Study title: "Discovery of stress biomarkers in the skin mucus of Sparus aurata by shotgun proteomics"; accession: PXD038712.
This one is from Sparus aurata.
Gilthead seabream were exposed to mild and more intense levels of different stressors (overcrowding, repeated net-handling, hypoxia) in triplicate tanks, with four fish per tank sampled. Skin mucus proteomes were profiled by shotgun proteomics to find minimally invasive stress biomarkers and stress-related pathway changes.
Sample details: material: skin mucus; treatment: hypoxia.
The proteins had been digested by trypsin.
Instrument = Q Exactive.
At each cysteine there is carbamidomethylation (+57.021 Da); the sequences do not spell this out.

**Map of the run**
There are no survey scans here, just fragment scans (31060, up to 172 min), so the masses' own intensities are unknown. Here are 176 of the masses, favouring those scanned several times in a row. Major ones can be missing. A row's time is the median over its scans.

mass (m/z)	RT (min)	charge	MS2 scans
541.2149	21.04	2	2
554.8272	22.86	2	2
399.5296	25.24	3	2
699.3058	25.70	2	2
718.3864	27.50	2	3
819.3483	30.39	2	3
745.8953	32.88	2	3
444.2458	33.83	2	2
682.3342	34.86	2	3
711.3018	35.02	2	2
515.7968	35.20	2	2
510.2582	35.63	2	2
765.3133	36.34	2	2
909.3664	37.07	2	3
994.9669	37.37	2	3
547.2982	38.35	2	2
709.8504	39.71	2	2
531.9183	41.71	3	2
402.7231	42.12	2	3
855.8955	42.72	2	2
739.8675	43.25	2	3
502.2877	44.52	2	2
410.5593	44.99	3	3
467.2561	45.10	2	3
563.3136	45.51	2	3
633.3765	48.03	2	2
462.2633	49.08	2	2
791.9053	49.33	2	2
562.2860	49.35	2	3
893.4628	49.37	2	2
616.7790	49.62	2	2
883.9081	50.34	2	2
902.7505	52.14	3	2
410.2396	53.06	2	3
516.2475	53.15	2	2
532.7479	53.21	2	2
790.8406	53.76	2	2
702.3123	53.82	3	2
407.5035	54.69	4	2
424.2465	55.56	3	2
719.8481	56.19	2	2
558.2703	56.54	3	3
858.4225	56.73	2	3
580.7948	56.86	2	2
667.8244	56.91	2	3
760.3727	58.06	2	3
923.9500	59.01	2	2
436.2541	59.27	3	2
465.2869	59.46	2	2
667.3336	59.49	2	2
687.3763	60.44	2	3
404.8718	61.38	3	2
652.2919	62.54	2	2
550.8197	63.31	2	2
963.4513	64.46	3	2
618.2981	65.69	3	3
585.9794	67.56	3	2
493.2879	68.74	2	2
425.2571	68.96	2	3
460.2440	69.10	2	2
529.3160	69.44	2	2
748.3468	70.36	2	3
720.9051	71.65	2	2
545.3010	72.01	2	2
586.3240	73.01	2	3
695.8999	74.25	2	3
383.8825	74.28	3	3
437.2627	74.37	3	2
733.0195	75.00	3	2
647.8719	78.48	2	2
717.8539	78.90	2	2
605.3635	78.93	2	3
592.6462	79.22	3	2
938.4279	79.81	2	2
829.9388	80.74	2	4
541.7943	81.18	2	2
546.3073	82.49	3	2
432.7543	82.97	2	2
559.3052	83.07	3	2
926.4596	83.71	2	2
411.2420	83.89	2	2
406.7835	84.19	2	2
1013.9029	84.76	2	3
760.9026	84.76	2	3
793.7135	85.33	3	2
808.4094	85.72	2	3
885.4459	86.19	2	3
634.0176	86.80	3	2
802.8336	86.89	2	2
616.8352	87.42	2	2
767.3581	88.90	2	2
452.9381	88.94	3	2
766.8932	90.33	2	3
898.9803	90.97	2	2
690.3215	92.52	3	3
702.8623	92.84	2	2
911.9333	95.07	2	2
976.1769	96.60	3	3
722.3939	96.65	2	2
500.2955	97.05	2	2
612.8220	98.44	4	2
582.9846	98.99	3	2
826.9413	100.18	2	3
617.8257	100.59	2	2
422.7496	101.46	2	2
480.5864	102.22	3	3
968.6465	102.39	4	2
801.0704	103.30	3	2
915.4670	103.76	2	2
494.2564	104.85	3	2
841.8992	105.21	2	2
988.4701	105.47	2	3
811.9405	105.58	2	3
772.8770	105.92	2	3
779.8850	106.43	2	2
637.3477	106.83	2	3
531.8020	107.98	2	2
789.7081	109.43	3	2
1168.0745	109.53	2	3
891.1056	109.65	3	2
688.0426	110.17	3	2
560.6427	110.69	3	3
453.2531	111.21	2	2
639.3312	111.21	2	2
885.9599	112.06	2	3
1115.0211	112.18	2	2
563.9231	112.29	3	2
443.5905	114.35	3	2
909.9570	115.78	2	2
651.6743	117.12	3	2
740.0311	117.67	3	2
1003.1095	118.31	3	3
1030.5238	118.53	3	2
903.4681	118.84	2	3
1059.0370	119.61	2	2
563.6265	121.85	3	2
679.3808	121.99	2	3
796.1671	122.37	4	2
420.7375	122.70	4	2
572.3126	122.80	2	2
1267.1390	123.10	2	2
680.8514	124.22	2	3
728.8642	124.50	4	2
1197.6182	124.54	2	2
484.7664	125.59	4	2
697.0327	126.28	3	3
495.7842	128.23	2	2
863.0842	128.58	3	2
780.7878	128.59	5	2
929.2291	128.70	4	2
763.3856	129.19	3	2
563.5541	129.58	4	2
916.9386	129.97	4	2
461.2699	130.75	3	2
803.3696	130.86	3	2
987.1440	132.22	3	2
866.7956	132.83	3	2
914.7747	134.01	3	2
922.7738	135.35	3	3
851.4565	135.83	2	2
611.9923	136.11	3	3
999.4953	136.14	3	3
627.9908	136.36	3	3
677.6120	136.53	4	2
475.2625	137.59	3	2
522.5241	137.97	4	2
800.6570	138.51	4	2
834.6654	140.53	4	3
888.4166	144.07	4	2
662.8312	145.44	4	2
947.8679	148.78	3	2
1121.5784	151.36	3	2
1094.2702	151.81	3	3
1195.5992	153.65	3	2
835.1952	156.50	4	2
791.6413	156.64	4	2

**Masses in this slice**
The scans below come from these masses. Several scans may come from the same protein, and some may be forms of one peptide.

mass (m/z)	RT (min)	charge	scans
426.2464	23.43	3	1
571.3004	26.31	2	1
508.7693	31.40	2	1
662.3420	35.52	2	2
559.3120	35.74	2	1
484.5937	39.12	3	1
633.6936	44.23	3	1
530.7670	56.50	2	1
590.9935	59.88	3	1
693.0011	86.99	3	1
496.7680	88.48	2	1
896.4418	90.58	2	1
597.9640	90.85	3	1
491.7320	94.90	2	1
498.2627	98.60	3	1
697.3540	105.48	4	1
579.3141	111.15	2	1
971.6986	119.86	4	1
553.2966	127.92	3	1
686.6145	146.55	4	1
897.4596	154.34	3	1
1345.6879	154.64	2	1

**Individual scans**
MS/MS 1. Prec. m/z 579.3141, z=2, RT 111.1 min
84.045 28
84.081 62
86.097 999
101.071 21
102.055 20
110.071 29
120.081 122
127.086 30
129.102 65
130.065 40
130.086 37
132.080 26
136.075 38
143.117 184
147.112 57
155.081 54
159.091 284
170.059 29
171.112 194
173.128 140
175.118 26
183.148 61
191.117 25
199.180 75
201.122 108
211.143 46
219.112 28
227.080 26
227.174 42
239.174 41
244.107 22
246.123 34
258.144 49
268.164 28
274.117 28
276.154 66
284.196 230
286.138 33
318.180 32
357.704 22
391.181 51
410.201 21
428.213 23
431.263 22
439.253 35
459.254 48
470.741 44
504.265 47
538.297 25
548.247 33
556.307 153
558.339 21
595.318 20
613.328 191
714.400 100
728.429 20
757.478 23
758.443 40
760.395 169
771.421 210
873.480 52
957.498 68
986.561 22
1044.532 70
Annotated peaks: 147.112 [y1 +K]; 276.154 [y2 +E]; 391.181 [y3 +D]; 504.265 [y4 +L]; 714.400 [y6 +PL]; 357.704 [y6++]; 771.421 [y7 +G]; 957.498 [y8 +W]; 1044.532 [y9 +S]; 201.122 [b2 +IS]; 129.102 [y1-H2O]; 130.086 [y1-NH3]; 258.144 [y2-H2O]; 470.741 [y8-NH3++]; 173.128 [a2]; 127.086 [GP-CO internal]; 155.081 [GP internal]; 183.148 [PL-CO internal]; 199.180 [LL-CO internal]; 211.143 [PL internal]; 227.174 [LL internal]; 244.107 [WG internal]; 246.123 [SW-CO internal]; 268.164 [GPL internal]; 274.117 [SW internal]; 439.253 [PLLD internal]; 84.045 [imm. E-H2O]; 84.081 [imm. K-NH3]; 86.097 [imm. L/I]; 102.055 [imm. E]; 159.091 [imm. W]
Best hit: ISWGPLLDEK
Confidence in the match: confident
Likely interfering peptide: GILLFGPPGTGK, charge 2, m/z 578.84; its peaks: 171.112 [b2]; 284.196 [b3]; 459.254 [y5]; 556.307 [y6]; 613.328 [y7]; 760.395 [y8]; 873.480 [y9]; 986.561 [y10]

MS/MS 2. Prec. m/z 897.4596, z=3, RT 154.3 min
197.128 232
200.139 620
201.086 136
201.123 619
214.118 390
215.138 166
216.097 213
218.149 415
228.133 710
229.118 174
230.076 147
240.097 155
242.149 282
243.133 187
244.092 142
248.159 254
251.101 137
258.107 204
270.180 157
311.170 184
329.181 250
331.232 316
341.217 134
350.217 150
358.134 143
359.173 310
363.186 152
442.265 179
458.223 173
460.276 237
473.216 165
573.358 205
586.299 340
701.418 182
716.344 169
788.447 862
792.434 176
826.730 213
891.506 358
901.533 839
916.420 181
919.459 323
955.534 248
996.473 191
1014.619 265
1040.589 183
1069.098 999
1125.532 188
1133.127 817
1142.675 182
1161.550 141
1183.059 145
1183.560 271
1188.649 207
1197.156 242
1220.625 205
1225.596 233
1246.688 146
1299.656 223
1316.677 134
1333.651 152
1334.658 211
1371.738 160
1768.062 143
Annotated peaks: 218.149 [y2 +AK]; 331.232 [y3 +I]; 460.276 [y4 +E]; 573.358 [y5 +L]; 701.418 [y6 +Q]; 788.447 [y7 +S]; 901.533 [y8 +L]; 1014.619 [y9 +L]; 1142.675 [y10 +Q]; 1371.738 [y12 +ND]; 228.133 [b2 +NL]; 359.173 [b3 +M]; 473.216 [b4 +N]; 586.299 [b5 +L]; 201.123 [y2-NH3]; 442.265 [y4-H2O]; 716.344 [b6-NH3]; 916.420 [b8-NH3]; 200.139 [a2]; 201.086 [AE internal]; 215.138 [LE-CO internal]; 216.097 [SQ internal]; 229.118 [EV internal]; 230.076 [ND internal]; 242.149 [QL internal]; 243.133 [LE internal]; 244.092 [EN internal]; 311.170 [LSQ-H2O internal]; 329.181 [LSQ internal]; 358.134 [NDQ internal]; 458.223 [SQLE internal]
Best hit: NLMNLFAEVSAENDQLLSQLEIAK
Confidence in the match: confident

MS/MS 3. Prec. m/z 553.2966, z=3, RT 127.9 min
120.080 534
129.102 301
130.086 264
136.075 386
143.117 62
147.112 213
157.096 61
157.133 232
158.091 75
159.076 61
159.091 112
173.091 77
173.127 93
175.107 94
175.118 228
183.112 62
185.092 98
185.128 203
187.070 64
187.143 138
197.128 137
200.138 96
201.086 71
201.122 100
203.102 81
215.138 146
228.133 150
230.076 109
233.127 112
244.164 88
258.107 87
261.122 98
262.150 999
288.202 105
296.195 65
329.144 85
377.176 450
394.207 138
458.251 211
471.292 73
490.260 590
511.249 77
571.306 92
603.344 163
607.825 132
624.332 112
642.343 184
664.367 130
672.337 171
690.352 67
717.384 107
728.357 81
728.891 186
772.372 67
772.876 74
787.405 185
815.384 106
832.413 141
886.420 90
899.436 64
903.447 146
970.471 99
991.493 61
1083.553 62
Annotated peaks: 175.118 [y1 +R]; 262.150 [y2 +S]; 377.176 [y3 +D]; 490.260 [y4 +I]; 603.344 [y5 +L]; 717.384 [y6 +N]; 832.413 [y7 +D]; 903.447 [y8 +A]; 215.138 [b2 +IT]; 571.306 [b5 +VQE]; 642.343 [b6 +A]; 158.091 [y1-NH3]; 815.384 [y7-NH3]; 886.420 [y8-NH3]; 197.128 [b2-H2O]; 296.195 [b3-H2O]; 624.332 [b6-H2O]; 187.143 [a2]; 329.144 [QEA internal]
Best hit: ITVQEALADNLIDSR
Confidence in the match: confident

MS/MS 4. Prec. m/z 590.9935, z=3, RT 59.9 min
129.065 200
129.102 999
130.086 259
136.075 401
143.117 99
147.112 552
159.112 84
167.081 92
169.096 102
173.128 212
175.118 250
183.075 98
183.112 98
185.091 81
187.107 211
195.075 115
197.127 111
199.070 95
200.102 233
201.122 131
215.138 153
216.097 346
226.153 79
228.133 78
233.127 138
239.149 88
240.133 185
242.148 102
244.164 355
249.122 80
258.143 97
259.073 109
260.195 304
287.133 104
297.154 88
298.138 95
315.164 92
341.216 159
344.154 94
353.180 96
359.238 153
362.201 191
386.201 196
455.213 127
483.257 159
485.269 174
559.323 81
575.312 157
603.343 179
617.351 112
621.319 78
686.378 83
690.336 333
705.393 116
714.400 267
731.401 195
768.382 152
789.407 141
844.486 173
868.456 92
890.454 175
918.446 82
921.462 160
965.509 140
Annotated peaks: 147.112 [y1 +K]; 362.201 [y3 +SQ]; 603.343 [y5 +LQ]; 731.401 [y6 +Q]; 844.486 [y7 +L]; 187.107 [b2 +VS]; 315.164 [b3 +Q]; 386.201 [b4 +A]; 485.269 [b5 +V]; 129.102 [y1-H2O]; 130.086 [y1-NH3]; 258.143 [y2-NH3]; 169.096 [b2-H2O]; 297.154 [b3-H2O]; 298.138 [b3-NH3]; 159.112 [a2]; 287.133 [SQA internal]; 344.154 [SQQ internal]
Best hit: VSQAVVSQQLQLQSQK
Confidence in the match: confident

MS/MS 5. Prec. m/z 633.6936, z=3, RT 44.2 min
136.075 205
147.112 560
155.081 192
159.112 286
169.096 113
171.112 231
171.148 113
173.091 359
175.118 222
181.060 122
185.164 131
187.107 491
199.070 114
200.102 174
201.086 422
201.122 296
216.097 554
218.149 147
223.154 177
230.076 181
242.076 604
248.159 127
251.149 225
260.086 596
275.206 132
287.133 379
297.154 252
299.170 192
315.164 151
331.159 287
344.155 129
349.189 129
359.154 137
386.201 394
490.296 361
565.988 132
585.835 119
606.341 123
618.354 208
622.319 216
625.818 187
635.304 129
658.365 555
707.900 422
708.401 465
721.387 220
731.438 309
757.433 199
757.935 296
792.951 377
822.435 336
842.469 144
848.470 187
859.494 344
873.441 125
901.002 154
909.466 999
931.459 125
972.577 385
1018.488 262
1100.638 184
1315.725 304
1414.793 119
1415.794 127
Relative to scan 4, this peptide measures about 128.10 Da heavier. The peaks in common include scan 4's b2, b3, b4 and y1. Shifted by that mass: that scan's y3 to 490.296 (y4 here), y5 to 731.438 (y6 here), y6 to 859.494 (y7 here), y7 to 972.577 (y8 here).
Annotated peaks: 147.112 [y1 +K]; 275.206 [y2 +K]; 490.296 [y4 +SQ]; 618.354 [y5 +Q]; 731.438 [y6 +L]; 859.494 [y7 +Q]; 972.577 [y8 +L]; 1100.638 [y9 +Q]; 1315.725 [y11 +SQ]; 658.365 [y11++]; 1414.793 [y12 +V]; 707.900 [y12++]; 757.433 [y13++ +V]; 792.951 [y14++ +A]; 187.107 [b2 +VS]; 315.164 [b3 +Q]; 386.201 [b4 +A]; 842.469 [y7-NH3]; 606.341 [y10-NH3++]; 848.470 [y15-NH3++]; 169.096 [b2-H2O]; 297.154 [b3-H2O]; 909.466 [b9-H2O]; 159.112 [a2]; 171.112 [AV internal]; 200.102 [QA internal]; 216.097 [SQ internal]; 287.133 [SQA internal]; 299.170 [QAV internal]; 344.155 [SQQ internal]; 708.401 [y12++ 13C]; 757.935 [y13++ 13C]; 1415.794 [y12 13C]
Best hit: VSQAVVSQQLQLQSQKK
Confidence in the match: confident

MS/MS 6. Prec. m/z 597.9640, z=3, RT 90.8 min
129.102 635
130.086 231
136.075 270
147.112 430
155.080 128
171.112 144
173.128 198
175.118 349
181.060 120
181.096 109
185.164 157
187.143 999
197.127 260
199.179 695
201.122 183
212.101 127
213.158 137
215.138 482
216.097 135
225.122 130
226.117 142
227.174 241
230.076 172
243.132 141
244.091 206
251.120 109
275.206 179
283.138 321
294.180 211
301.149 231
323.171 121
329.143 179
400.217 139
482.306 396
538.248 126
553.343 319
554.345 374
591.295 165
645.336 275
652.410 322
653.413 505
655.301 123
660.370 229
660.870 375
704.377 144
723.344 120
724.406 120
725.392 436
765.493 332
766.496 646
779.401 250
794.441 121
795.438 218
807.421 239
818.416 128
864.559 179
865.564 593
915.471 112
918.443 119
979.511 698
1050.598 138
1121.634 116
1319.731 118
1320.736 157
Annotated peaks: 147.112 [y1 +K]; 591.295 [y5]; 704.377 [y6 +L]; 818.416 [y7 +N]; 915.471 [y8 +P]; 129.102 [y1-H2O]; 130.086 [y1-NH3]; 225.122 [b2-NH3]; 655.301 [b6-H2O]
Best hit: QLNSETFGPNLTDVEK
Confidence in the match: probable

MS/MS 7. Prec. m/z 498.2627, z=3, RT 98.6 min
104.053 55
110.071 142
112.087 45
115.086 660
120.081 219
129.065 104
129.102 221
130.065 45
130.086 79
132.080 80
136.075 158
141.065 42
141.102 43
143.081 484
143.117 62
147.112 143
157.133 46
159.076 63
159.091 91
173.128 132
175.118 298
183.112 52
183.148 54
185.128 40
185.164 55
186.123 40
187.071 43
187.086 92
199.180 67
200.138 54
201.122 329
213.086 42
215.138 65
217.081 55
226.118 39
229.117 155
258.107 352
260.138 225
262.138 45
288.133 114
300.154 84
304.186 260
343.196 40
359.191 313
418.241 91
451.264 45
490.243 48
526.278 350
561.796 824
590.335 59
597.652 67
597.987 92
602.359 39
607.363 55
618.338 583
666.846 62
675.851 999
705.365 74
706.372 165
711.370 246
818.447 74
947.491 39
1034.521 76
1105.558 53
Annotated peaks: 175.118 [y1 +R]; 451.264 [y3 +IY]; 607.363 [y4 +R]; 304.186 [y4++]; 418.241 [y6++ +LD]; 526.278 [y8++ +SE]; 561.796 [y9++ +A]; 618.338 [y10++ +L]; 675.851 [y11++ +D]; 711.370 [y12++ +A]; 143.081 [b2 +AA]; 258.107 [b3 +D]; 590.335 [y4-NH3]; 705.365 [y5-NH3]; 818.447 [y6-NH3]; 947.491 [y7-NH3]; 1034.521 [y8-NH3]; 1105.558 [y9-NH3]; 666.846 [y11-H2O++]; 115.086 [a2]; 141.065 [AS-H2O internal]; 157.133 [LA-CO internal]; 159.076 [AS internal]; 185.128 [LA internal]; 187.071 [AD internal]; 201.122 [DL-CO internal]; 217.081 [SE internal]; 229.117 [DL internal]; 300.154 [ADL internal]; 112.087 [imm. R-NH3]; 136.075 [imm. Y]
Best hit: AADLASELDRIYR
Confidence in the match: confident

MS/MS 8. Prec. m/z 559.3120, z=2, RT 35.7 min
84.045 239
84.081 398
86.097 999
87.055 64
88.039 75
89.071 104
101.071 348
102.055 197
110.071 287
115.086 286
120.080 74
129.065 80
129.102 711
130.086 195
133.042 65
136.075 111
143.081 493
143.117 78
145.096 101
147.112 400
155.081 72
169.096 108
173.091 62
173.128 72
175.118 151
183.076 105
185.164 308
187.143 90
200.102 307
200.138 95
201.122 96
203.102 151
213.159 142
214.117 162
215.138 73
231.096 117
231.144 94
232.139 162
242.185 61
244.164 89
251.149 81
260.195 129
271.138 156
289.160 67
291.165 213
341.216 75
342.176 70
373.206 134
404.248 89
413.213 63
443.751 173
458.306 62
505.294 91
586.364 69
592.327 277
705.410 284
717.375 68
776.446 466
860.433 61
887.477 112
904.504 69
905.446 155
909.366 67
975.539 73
Annotated peaks: 147.112 [y1 +K]; 291.165 [y3 +GS]; 404.248 [y4 +I]; 505.294 [y5 +T]; 592.327 [y6 +S]; 705.410 [y7 +L]; 776.446 [y8 +A]; 904.504 [y9 +Q]; 975.539 [y10 +A]; 143.081 [b2 +AA]; 214.117 [b3 +A]; 342.176 [b4 +Q]; 413.213 [b5 +A]; 129.102 [y1-H2O]; 130.086 [y1-NH3]; 887.477 [y9-NH3]; 443.751 [y9-H2O++]; 115.086 [a2]; 173.128 [LS-CO internal]; 187.143 [TI-CO internal]; 200.102 [AQ internal]; 201.122 [LS internal]; 215.138 [TI internal]; 271.138 [AAQ internal]; 373.206 [ALST internal]; 84.045 [imm. Q-NH3]; 84.081 [imm. K-NH3]; 86.097 [imm. L/I]; 101.071 [imm. Q]
Best hit: AAAQALSTIGSK
Confidence in the match: confident

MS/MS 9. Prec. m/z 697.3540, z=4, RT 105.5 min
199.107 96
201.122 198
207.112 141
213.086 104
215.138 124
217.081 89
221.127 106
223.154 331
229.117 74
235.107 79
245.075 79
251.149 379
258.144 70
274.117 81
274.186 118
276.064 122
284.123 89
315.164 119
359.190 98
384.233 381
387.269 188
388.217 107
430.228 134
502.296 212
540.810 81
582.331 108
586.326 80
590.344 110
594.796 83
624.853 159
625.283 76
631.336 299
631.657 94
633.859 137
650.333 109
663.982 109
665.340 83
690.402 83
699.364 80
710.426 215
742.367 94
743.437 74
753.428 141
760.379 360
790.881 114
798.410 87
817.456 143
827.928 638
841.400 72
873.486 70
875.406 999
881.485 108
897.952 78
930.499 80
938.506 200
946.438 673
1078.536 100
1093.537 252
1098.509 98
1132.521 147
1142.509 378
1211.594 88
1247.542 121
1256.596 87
Annotated peaks: 274.186 [y2 +VR]; 387.269 [y3 +I]; 502.296 [y4 +D]; 631.336 [y5 +E]; 760.379 [y6 +E]; 875.406 [y7 +D]; 946.438 [y8 +A]; 1132.521 [y9 +W]; 1247.542 [y10 +D]; 384.233 [b3 +RVQ]; 582.331 [b5 +PT]; 710.426 [b6 +K]; 540.810 [b10++]; 590.344 [b11++ +V]; 633.859 [b12++ +S]; 690.402 [b13++ +L]; 827.928 [b15++ +CD]; 742.367 [y6-H2O]; 624.853 [b12-H2O++]; 199.107 [PT internal]; 201.122 [SL internal]; 217.081 [DE-CO internal]; 229.117 [DI internal]; 245.075 [DE internal]; 258.144 [AVS internal]; 276.064 [CD internal]; 359.190 [TAVS internal]
Best hit: RVQPTKPTTAVSLCDWADEEDIVR
Confidence in the match: probable

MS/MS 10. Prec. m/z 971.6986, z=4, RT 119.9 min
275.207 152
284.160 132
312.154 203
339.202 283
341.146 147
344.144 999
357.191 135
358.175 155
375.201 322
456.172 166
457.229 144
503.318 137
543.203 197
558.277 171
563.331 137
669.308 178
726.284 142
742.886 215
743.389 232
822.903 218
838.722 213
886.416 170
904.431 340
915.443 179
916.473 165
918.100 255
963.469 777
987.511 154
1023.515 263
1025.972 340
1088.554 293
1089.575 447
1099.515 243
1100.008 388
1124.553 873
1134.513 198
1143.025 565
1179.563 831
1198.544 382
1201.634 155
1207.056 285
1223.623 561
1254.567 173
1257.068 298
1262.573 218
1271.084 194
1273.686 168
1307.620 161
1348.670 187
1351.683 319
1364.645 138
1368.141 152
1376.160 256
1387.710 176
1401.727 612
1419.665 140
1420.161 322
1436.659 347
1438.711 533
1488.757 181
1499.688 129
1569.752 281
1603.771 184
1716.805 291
Annotated peaks: 275.207 [y2 +KK]; 503.318 [y4 +EV]; 1387.710 [y11]; 742.886 [y12++ +P]; 822.903 [y13++ +C]; 904.431 [y14++ +Y]; 1025.972 [y16++ +NE]; 1099.515 [y17++ +F]; 1143.025 [y18++ +S]; 1207.056 [y19++ +Q]; 1271.084 [y20++ +Q]; 1376.160 [y22++ +PL]; 1419.665 [y23++ +S]; 1499.688 [y24++ +C]; 344.144 [b3 +DLD]; 457.229 [b4 +L]; 558.277 [b5 +T]; 886.416 [b8 +EQA]; 1134.513 [y18-NH3++]; 1198.544 [y19-NH3++]; 1262.573 [y20-NH3++]; 669.308 [b6-H2O]; 339.202 [PLQ internal]; 743.389 [y12++ 13C]; 1100.008 [y17++ 13C]; 1420.161 [y23++ 13C]
Best hit: DLDLTEQACSPLQQSFNEYCPDIQRQEDEVKK
Confidence in the match: confident

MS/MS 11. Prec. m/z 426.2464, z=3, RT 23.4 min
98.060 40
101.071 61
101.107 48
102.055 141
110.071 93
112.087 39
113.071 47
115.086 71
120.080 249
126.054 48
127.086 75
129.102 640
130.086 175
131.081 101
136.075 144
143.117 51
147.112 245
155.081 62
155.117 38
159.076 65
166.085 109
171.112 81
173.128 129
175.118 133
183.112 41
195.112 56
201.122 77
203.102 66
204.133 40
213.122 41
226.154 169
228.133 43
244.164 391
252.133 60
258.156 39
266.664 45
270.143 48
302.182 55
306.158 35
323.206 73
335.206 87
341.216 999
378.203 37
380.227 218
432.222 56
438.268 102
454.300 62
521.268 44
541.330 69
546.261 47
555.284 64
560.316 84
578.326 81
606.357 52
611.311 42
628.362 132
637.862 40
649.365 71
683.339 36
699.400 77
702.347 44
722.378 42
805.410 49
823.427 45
Annotated peaks: 147.112 [y1 +K]; 244.164 [y2 +P]; 341.216 [y3 +P]; 171.112 [y3++]; 454.300 [y4 +L]; 541.330 [y5 +S]; 628.362 [y6 +S]; 699.400 [y7 +A]; 226.154 [b2 +KP]; 323.206 [b3 +P]; 380.227 [b4 +G]; 578.326 [b6 +PT]; 649.365 [b7 +A]; 823.427 [b9 +SS]; 129.102 [y1-H2O]; 130.086 [y1-NH3]; 560.316 [b6-H2O]; 805.410 [b9-H2O]; 101.107 [a1]; 127.086 [PG-CO internal]; 131.081 [AS-CO internal]; 155.081 [PG internal]; 159.076 [AS internal]; 173.128 [SL-CO internal]; 183.112 [SL-H2O internal]; 195.112 [PP internal]; 201.122 [SL internal]; 252.133 [PPG internal]; 270.143 [PTA internal]; 521.268 [PPGPTA internal]
Best hit: KPPGPTASSLPPK
Confidence in the match: confident

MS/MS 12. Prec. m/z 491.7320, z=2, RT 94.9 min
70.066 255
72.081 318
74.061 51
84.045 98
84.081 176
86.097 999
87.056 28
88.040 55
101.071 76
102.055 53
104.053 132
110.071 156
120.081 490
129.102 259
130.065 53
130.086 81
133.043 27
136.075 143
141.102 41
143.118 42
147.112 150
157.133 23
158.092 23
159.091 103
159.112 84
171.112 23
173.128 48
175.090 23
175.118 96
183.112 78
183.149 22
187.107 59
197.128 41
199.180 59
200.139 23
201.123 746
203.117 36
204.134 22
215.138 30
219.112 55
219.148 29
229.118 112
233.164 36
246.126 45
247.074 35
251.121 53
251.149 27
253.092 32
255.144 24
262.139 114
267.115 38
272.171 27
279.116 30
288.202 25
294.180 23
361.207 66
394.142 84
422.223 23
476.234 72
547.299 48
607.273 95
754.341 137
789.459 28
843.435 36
Annotated peaks: 147.112 [y1 +K]; 262.139 [y2 +D]; 361.207 [y3 +V]; 476.234 [y4 +D]; 607.273 [y5 +M]; 754.341 [y6 +F]; 229.118 [b2 +DL]; 129.102 [y1-H2O]; 130.086 [y1-NH3]; 88.040 [a1]; 201.123 [a2]; 247.074 [MD internal]; 251.121 [FM-CO internal]; 279.116 [FM internal]; 394.142 [FMD internal]; 72.081 [imm. V]; 84.081 [imm. K-NH3]; 86.097 [imm. L/I]; 104.053 [imm. M]; 120.081 [imm. F]
Best hit: DLFMDVDK
Confidence in the match: confident

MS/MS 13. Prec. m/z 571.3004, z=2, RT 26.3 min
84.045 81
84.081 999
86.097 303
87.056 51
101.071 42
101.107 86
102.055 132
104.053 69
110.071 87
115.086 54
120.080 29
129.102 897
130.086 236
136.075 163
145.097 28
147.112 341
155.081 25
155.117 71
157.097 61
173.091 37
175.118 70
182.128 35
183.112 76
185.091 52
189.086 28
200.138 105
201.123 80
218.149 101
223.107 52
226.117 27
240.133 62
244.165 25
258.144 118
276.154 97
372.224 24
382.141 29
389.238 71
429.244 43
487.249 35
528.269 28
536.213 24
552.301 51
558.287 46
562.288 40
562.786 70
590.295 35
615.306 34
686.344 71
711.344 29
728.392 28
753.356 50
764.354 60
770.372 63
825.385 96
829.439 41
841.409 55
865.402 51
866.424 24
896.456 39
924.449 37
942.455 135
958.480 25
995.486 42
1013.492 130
Annotated peaks: 147.112 [y1 +K]; 276.154 [y2 +E]; 389.238 [y3 +L]; 552.301 [y4 +Y]; 770.372 [y6 +SM]; 841.409 [y7 +A]; 942.455 [y8 +T]; 1013.492 [y9 +A]; 200.138 [b2 +KA]; 372.224 [b4 +TA]; 590.295 [b6 +SM]; 753.356 [b7 +Y]; 995.486 [b9 +LE]; 129.102 [y1-H2O]; 130.086 [y1-NH3]; 258.144 [y2-H2O]; 924.449 [y8-H2O]; 182.128 [b2-H2O]; 183.112 [b2-NH3]; 101.107 [a1]; 562.288 [prec-H2O++]; 562.786 [prec-NH3++]; 382.141 [SMY internal]; 84.045 [imm. E-H2O]; 84.081 [imm. K-NH3]; 86.097 [imm. L/I]; 102.055 [imm. E]; 104.053 [imm. M]; 136.075 [imm. Y]
Best hit: KATASMYLEK
Confidence in the match: confident

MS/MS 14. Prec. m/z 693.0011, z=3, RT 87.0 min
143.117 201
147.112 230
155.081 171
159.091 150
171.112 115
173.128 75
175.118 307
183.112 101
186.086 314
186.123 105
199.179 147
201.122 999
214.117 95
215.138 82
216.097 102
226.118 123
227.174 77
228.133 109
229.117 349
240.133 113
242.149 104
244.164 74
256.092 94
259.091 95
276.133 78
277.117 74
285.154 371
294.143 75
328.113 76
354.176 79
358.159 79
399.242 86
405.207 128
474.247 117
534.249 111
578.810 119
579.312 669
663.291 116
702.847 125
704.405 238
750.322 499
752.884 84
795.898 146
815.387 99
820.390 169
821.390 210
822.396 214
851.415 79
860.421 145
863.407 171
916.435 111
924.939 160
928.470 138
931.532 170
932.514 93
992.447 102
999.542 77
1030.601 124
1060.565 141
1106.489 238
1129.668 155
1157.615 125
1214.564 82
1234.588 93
Annotated peaks: 175.118 [y1 +R]; 405.207 [y3 +TE]; 534.249 [y4 +E]; 663.291 [y5 +E]; 750.322 [y6 +S]; 863.407 [y7 +L]; 992.447 [y8 +E]; 1106.489 [y9 +N]; 1234.588 [y10 +K]; 702.847 [y12++ +GL]; 795.898 [y14++ +SV]; 860.421 [y15++ +E]; 924.939 [y16++ +E]; 229.117 [b2 +DL]; 358.159 [b3 +E]; 851.415 [y15-H2O++]; 201.122 [a2]
Best hit: DLEESVGLKNELSEETER
Confidence in the match: confident

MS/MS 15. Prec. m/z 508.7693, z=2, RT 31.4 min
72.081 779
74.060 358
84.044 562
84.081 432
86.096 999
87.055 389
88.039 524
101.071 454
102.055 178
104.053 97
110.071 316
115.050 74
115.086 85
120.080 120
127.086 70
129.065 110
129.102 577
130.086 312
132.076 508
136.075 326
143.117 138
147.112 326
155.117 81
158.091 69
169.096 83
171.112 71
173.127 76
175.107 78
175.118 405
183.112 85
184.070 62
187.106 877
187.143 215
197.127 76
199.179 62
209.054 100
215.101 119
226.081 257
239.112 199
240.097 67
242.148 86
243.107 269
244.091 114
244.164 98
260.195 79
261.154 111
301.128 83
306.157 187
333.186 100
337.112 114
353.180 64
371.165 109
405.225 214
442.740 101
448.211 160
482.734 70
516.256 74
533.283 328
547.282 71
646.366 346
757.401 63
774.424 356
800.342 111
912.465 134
Annotated peaks: 175.118 [y1 +R]; 306.157 [y2 +M]; 405.225 [y3 +V]; 533.283 [y4 +Q]; 646.366 [y5 +L]; 774.424 [y6 +Q]; 243.107 [b2 +NQ]; 371.165 [b3 +Q]; 158.091 [y1-NH3]; 516.256 [y4-NH3]; 757.401 [y6-NH3]; 226.081 [b2-NH3]; 87.055 [a1]; 72.081 [imm. V]; 84.044 [imm. Q-NH3]; 86.096 [imm. L/I]; 101.071 [imm. Q]; 104.053 [imm. M]
Best hit: NQQLQVMR
Confidence in the match: confident

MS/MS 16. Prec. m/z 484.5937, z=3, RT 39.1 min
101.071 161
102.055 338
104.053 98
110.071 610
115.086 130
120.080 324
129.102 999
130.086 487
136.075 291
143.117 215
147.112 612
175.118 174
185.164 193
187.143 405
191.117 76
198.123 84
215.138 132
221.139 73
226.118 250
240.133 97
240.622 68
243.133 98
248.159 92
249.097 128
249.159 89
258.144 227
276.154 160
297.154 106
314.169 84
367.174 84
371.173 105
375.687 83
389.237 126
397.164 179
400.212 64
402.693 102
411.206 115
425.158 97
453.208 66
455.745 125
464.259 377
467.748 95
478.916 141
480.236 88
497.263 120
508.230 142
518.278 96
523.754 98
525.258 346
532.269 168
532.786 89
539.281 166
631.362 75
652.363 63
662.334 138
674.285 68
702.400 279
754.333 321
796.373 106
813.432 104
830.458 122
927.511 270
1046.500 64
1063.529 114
Annotated peaks: 147.112 [y1 +K]; 276.154 [y2 +E]; 389.237 [y3 +I]; 518.278 [y4 +E]; 631.362 [y5 +L]; 702.400 [y6 +A]; 830.458 [y7 +Q]; 927.511 [y8 +P]; 464.259 [y8++]; 532.786 [y9++ +H]; 662.334 [y11++ +MQ]; 525.258 [b4]; 375.687 [b6++ +PQ]; 411.206 [b7++ +A]; 467.748 [b8++ +L]; 1063.529 [b9 +E]; 532.269 [b9++]; 129.102 [y1-H2O]; 130.086 [y1-NH3]; 258.144 [y2-H2O]; 813.432 [y7-NH3]; 455.745 [y8-NH3++]; 371.173 [b3-NH3]; 508.230 [b4-NH3]; 367.174 [b6-NH3++]; 402.693 [b7-NH3++]; 1046.500 [b9-NH3]; 523.754 [b9-NH3++]; 497.263 [a4]; 478.916 [prec-NH3+++]; 198.123 [PQ-CO internal]; 215.138 [LE-CO internal]; 226.118 [PQ internal]; 243.133 [LE internal]; 297.154 [PQA internal]; 314.169 [ALE internal]; 397.164 [MQH internal]; 539.281 [PQALE internal]; 652.363 [PQALEI internal]; 101.071 [imm. Q]; 102.055 [imm. E]; 104.053 [imm. M]; 110.071 [imm. H]
Best hit: KMQHPQALEIEK
Confidence in the match: confident

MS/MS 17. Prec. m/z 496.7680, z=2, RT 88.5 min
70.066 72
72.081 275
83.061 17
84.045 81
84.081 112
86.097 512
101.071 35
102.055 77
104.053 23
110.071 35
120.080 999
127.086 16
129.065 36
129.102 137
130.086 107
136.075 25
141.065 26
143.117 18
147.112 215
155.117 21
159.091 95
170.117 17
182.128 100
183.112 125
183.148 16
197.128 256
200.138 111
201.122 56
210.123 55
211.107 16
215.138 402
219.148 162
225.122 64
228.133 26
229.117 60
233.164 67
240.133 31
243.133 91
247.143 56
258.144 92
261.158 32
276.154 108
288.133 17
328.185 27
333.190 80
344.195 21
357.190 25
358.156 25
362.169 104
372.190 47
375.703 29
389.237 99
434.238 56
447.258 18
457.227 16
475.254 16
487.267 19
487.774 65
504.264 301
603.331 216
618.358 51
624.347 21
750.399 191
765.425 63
Annotated peaks: 147.112 [y1 +K]; 276.154 [y2 +E]; 389.237 [y3 +L]; 504.264 [y4 +D]; 603.331 [y5 +V]; 750.399 [y6 +F]; 375.703 [y6++]; 243.133 [b2 +EL]; 129.102 [y1-H2O]; 130.086 [y1-NH3]; 258.144 [y2-H2O]; 225.122 [b2-H2O]; 372.190 [b3-H2O]; 102.055 [a1]; 215.138 [a2]; 201.122 [DL-CO internal]; 219.148 [FV-CO internal]; 229.117 [DL internal]; 233.164 [LF-CO internal]; 247.143 [FV internal]; 261.158 [LF internal]; 328.185 [VDL internal]; 362.169 [FVD internal]; 457.227 [VDLE internal]; 475.254 [LFVD internal]; 72.081 [imm. V]; 84.045 [imm. E-H2O]; 84.081 [imm. K-NH3]; 86.097 [imm. L/I]; 120.080 [imm. F]
Best hit: ELFVDLEK
Confidence in the match: confident

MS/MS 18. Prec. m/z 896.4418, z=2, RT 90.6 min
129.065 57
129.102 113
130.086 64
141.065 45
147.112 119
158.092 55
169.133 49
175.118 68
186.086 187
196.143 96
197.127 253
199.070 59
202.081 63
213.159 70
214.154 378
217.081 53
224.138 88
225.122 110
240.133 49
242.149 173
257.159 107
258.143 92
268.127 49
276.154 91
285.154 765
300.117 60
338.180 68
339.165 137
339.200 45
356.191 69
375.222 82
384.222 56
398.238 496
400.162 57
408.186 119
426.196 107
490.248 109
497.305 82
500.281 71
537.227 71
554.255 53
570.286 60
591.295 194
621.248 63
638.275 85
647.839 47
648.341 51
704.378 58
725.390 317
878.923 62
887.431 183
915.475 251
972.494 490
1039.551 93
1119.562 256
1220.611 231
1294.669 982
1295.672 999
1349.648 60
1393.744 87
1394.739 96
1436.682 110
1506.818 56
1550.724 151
The same neutral mass as scan 6, in a different charge state and at about the same time. Shared peaks include scan 6's y1, y5, y6 and y8.
Annotated peaks: 147.112 [y1 +K]; 276.154 [y2 +E]; 375.222 [y3 +V]; 490.248 [y4 +D]; 591.295 [y5 +T]; 704.378 [y6 +L]; 915.475 [y8 +PN]; 972.494 [y9 +G]; 1119.562 [y10 +F]; 1220.611 [y11 +T]; 1349.648 [y12 +E]; 1436.682 [y13 +S]; 1550.724 [y14 +N]; 242.149 [b2 +QL]; 356.191 [b3 +N]; 129.102 [y1-H2O]; 130.086 [y1-NH3]; 258.143 [y2-H2O]; 224.138 [b2-H2O]; 225.122 [b2-NH3]; 338.180 [b3-H2O]; 339.165 [b3-NH3]; 426.196 [b4-NH3]; 554.255 [b5-H2O]; 214.154 [a2]; 887.431 [prec-H2O++]
Best hit: QLNSETFGPNLTDVEK
Confidence in the match: confident

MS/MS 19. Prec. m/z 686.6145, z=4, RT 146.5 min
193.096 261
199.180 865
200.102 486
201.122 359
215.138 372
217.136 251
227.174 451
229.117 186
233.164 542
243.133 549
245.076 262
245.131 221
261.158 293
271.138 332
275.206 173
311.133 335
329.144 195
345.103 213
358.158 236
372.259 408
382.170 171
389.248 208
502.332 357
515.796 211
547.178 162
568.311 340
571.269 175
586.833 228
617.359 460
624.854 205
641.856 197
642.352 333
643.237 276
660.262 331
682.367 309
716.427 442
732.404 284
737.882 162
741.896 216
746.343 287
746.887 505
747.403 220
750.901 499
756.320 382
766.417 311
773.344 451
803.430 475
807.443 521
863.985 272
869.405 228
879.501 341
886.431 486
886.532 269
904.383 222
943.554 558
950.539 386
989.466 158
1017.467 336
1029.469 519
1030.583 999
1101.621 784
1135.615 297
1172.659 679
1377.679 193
Annotated peaks: 275.206 [y2 +KK]; 389.248 [y3 +N]; 502.332 [y4 +L]; 617.359 [y5 +D]; 716.427 [y6 +V]; 886.532 [y8 +GI]; 943.554 [y9 +G]; 1030.583 [y10 +S]; 515.796 [y10++]; 1101.621 [y11 +A]; 1172.659 [y12 +A]; 586.833 [y12++]; 750.901 [y15++ +EAQ]; 807.443 [y16++ +L]; 863.985 [y17++ +L]; 227.174 [b2 +LI]; 571.269 [b5 +DND]; 773.344 [b7 +MA]; 886.431 [b8 +L]; 1017.467 [b9 +M]; 641.856 [y13-H2O++]; 642.352 [y13-NH3++]; 741.896 [y15-H2O++]; 756.320 [b7-NH3]; 869.405 [b8-NH3]; 199.180 [a2]; 200.102 [AQ internal]; 201.122 [ID-CO internal]; 215.138 [LE-CO internal]; 217.136 [LM-CO internal]; 229.117 [ID internal]; 243.133 [LE internal]; 245.131 [LM internal]; 271.138 [AQA internal]; 311.133 [EAQ-H2O internal]; 329.144 [EAQ internal]; 345.103 [DND internal]
Best hit: LIDNDMALMLLEAQAASGGIVDLNKK
Confidence in the match: confident

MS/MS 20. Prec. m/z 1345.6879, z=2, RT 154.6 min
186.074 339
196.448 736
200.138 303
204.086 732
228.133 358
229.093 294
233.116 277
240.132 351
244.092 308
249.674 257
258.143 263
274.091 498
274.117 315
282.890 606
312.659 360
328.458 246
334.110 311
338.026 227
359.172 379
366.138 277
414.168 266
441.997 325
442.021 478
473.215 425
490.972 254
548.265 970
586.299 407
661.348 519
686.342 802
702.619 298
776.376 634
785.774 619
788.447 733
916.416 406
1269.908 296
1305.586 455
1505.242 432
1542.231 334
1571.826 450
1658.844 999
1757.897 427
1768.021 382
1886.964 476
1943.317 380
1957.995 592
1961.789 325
Same neutral mass as scan 2, at another charge and at about the same time. Shared peaks include that scan's b2, b3, b4, b5 and y7.
Annotated peaks: 788.447 [y7]; 1571.826 [y14]; 1658.844 [y15 +S]; 1886.964 [y17 +EV]; 1957.995 [y18 +A]; 228.133 [b2 +NL]; 359.172 [b3 +M]; 473.215 [b4 +N]; 586.299 [b5 +L]; 916.416 [b8-NH3]; 200.138 [a2]; 240.132 [VSA-H2O internal]; 258.143 [VSA internal]
Best hit: NLMNLFAEVSAENDQLLSQLEIAK
Confidence in the match: probable

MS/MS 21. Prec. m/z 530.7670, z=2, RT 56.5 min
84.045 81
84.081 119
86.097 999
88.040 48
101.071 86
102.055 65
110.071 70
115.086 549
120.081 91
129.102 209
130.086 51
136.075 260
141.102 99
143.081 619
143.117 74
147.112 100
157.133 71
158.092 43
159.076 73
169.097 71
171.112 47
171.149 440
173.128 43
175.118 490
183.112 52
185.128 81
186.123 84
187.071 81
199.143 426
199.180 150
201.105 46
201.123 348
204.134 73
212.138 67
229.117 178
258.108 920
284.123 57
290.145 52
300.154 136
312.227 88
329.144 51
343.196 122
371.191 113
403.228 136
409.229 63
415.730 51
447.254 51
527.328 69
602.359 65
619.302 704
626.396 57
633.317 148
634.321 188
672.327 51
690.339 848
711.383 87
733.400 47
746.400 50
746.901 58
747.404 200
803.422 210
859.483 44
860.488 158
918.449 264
Against scan 7, the neutral mass is about 432.25 Da lighter. Recurring here: that scan's b2, b3 and y1.
Annotated peaks: 175.118 [y1 +R]; 290.145 [y2 +D]; 403.228 [y3 +L]; 619.302 [y5 +SE]; 690.339 [y6 +A]; 803.422 [y7 +L]; 918.449 [y8 +D]; 143.081 [b2 +AA]; 258.108 [b3 +D]; 371.191 [b4 +L]; 158.092 [y1-NH3]; 672.327 [y6-H2O]; 115.086 [a2]; 343.196 [a4]; 157.133 [LA-CO internal]; 159.076 [AS internal]; 185.128 [LA internal]; 187.071 [AD internal]; 201.123 [DL-CO internal]; 229.117 [DL internal]; 300.154 [ADL internal]; 84.045 [imm. E-H2O]; 86.097 [imm. L/I]; 88.040 [imm. D]; 102.055 [imm. E]
Best hit: AADLASELDR
Confidence in the match: confident
Likely interfering peptide: VVLIGESGVGK, charge 2, m/z 529.32; its peaks: 147.112 [y1]; 199.143 [b2]; 204.134 [y2]; 312.227 [b3]; 447.254 [y5]; 633.317 [y7]; 746.400 [y8]; 859.483 [y9]

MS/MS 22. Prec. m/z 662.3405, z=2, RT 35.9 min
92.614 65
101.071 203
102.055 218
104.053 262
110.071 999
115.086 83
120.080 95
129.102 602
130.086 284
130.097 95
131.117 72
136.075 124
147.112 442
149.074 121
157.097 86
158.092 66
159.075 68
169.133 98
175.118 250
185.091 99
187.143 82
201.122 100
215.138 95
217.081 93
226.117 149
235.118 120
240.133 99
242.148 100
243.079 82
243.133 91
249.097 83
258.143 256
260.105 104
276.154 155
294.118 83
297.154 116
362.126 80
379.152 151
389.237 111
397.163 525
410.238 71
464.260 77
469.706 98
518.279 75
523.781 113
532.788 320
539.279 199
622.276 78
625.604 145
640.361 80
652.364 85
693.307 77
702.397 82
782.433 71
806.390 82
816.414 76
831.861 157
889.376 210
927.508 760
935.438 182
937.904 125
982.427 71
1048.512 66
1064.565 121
Relative to scan 16, the neutral mass is about 128.09 Da lighter. Recurring here: scan 16's y1, y2, y3, y4, y6, y8, y8++ and y9++. Shifted by that mass: that scan's b4 to 397.163 (b3 here), b9 to 935.438 (b8 here).
Annotated peaks: 147.112 [y1 +K]; 276.154 [y2 +E]; 389.237 [y3 +I]; 518.279 [y4 +E]; 702.397 [y6 +AL]; 927.508 [y8 +PQ]; 464.260 [y8++]; 1064.565 [y9 +H]; 532.788 [y9++]; 260.105 [b2 +MQ]; 397.163 [b3 +H]; 622.276 [b5 +PQ]; 693.307 [b6 +A]; 806.390 [b7 +L]; 935.438 [b8 +E]; 1048.512 [b9 +I]; 129.102 [y1-H2O]; 130.086 [y1-NH3]; 258.143 [y2-H2O]; 523.781 [y9-H2O++]; 243.079 [b2-NH3]; 379.152 [b3-H2O]; 215.138 [LE-CO internal]; 226.117 [PQ internal]; 235.118 [HP internal]; 243.133 [LE internal]; 297.154 [PQA internal]; 410.238 [PQAL internal]; 539.279 [PQALE internal]; 652.364 [PQALEI internal]; 101.071 [imm. Q]; 102.055 [imm. E]; 104.053 [imm. M]; 110.071 [imm. H]
Best hit: MQHPQALEIEK
Confidence in the match: confident

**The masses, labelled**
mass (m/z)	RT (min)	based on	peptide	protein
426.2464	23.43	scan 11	KPPGPTASSLPPK	Envoplakin-like (A0A671U1Y1)
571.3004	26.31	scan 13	KATASMYLEK	Envoplakin-like (A0A671U1Y1)
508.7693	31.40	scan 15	NQQLQVMR	Envoplakin-like (A0A671U1Y1)
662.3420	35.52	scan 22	MQHPQALEIEK	a variant or close relative of Envoplakin-like (A0A671U1Y1)
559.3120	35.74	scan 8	AAAQALSTIGSK	PPCS
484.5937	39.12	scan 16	KMQHPQALEIEK	a variant or close relative of Envoplakin-like (A0A671U1Y1)
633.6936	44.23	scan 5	VSQAVVSQQLQLQSQKK	Envoplakin-like (A0A671U1Y1)
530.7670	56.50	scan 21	AADLASELDR	a variant or close relative of Envoplakin-like (A0A671U1Y1)
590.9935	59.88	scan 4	VSQAVVSQQLQLQSQK	Envoplakin-like (A0A671U1Y1)
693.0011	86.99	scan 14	DLEESVGLKNELSEETER	Envoplakin-like (A0A671U1Y1)
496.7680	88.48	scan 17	ELFVDLEK	a variant or close relative of Envoplakin-like (A0A671U1Y1)
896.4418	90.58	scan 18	QLNSETFGPNLTDVEK	Envoplakin-like (A0A671U1Y1)
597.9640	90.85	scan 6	QLNSETFGPNLTDVEK	Envoplakin-like (A0A671U1Y1)
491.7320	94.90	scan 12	DLFMDVDK	Envoplakin-like (A0A671U1Y1)
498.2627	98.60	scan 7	AADLASELDRIYR	a variant or close relative of Envoplakin-like (A0A671U1Y1)
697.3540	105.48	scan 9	RVQPTKPTTAVSLCDWADEEDIVR	Envoplakin-like (A0A671U1Y1)
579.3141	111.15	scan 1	ISWGPLLDEK	Envoplakin-like (A0A671U1Y1)
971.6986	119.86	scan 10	DLDLTEQACSPLQQSFNEYCPDIQRQEDEVKK	Envoplakin-like (A0A671U1Y1)
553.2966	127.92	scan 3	ITVQEALADNLIDSR	Envoplakin-like (A0A671U1Y1)
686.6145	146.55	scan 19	LIDNDMALMLLEAQAASGGIVDLNKK	Envoplakin-like (A0A671U1Y1)
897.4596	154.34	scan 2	NLMNLFAEVSAENDQLLSQLEIAK	Envoplakin-like (A0A671U1Y1)
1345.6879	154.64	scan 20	NLMNLFAEVSAENDQLLSQLEIAK	Envoplakin-like (A0A671U1Y1)

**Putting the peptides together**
- Scans 1, 2, 3, 4, 5, 6, 7, 9, 10, 11, 12, 13, 14, 15, 16, 17, 18, 19, 20, 21 and 22: 19 peptides of Envoplakin-like (LOC115575925, A0A671U1Y1) or of its close relatives.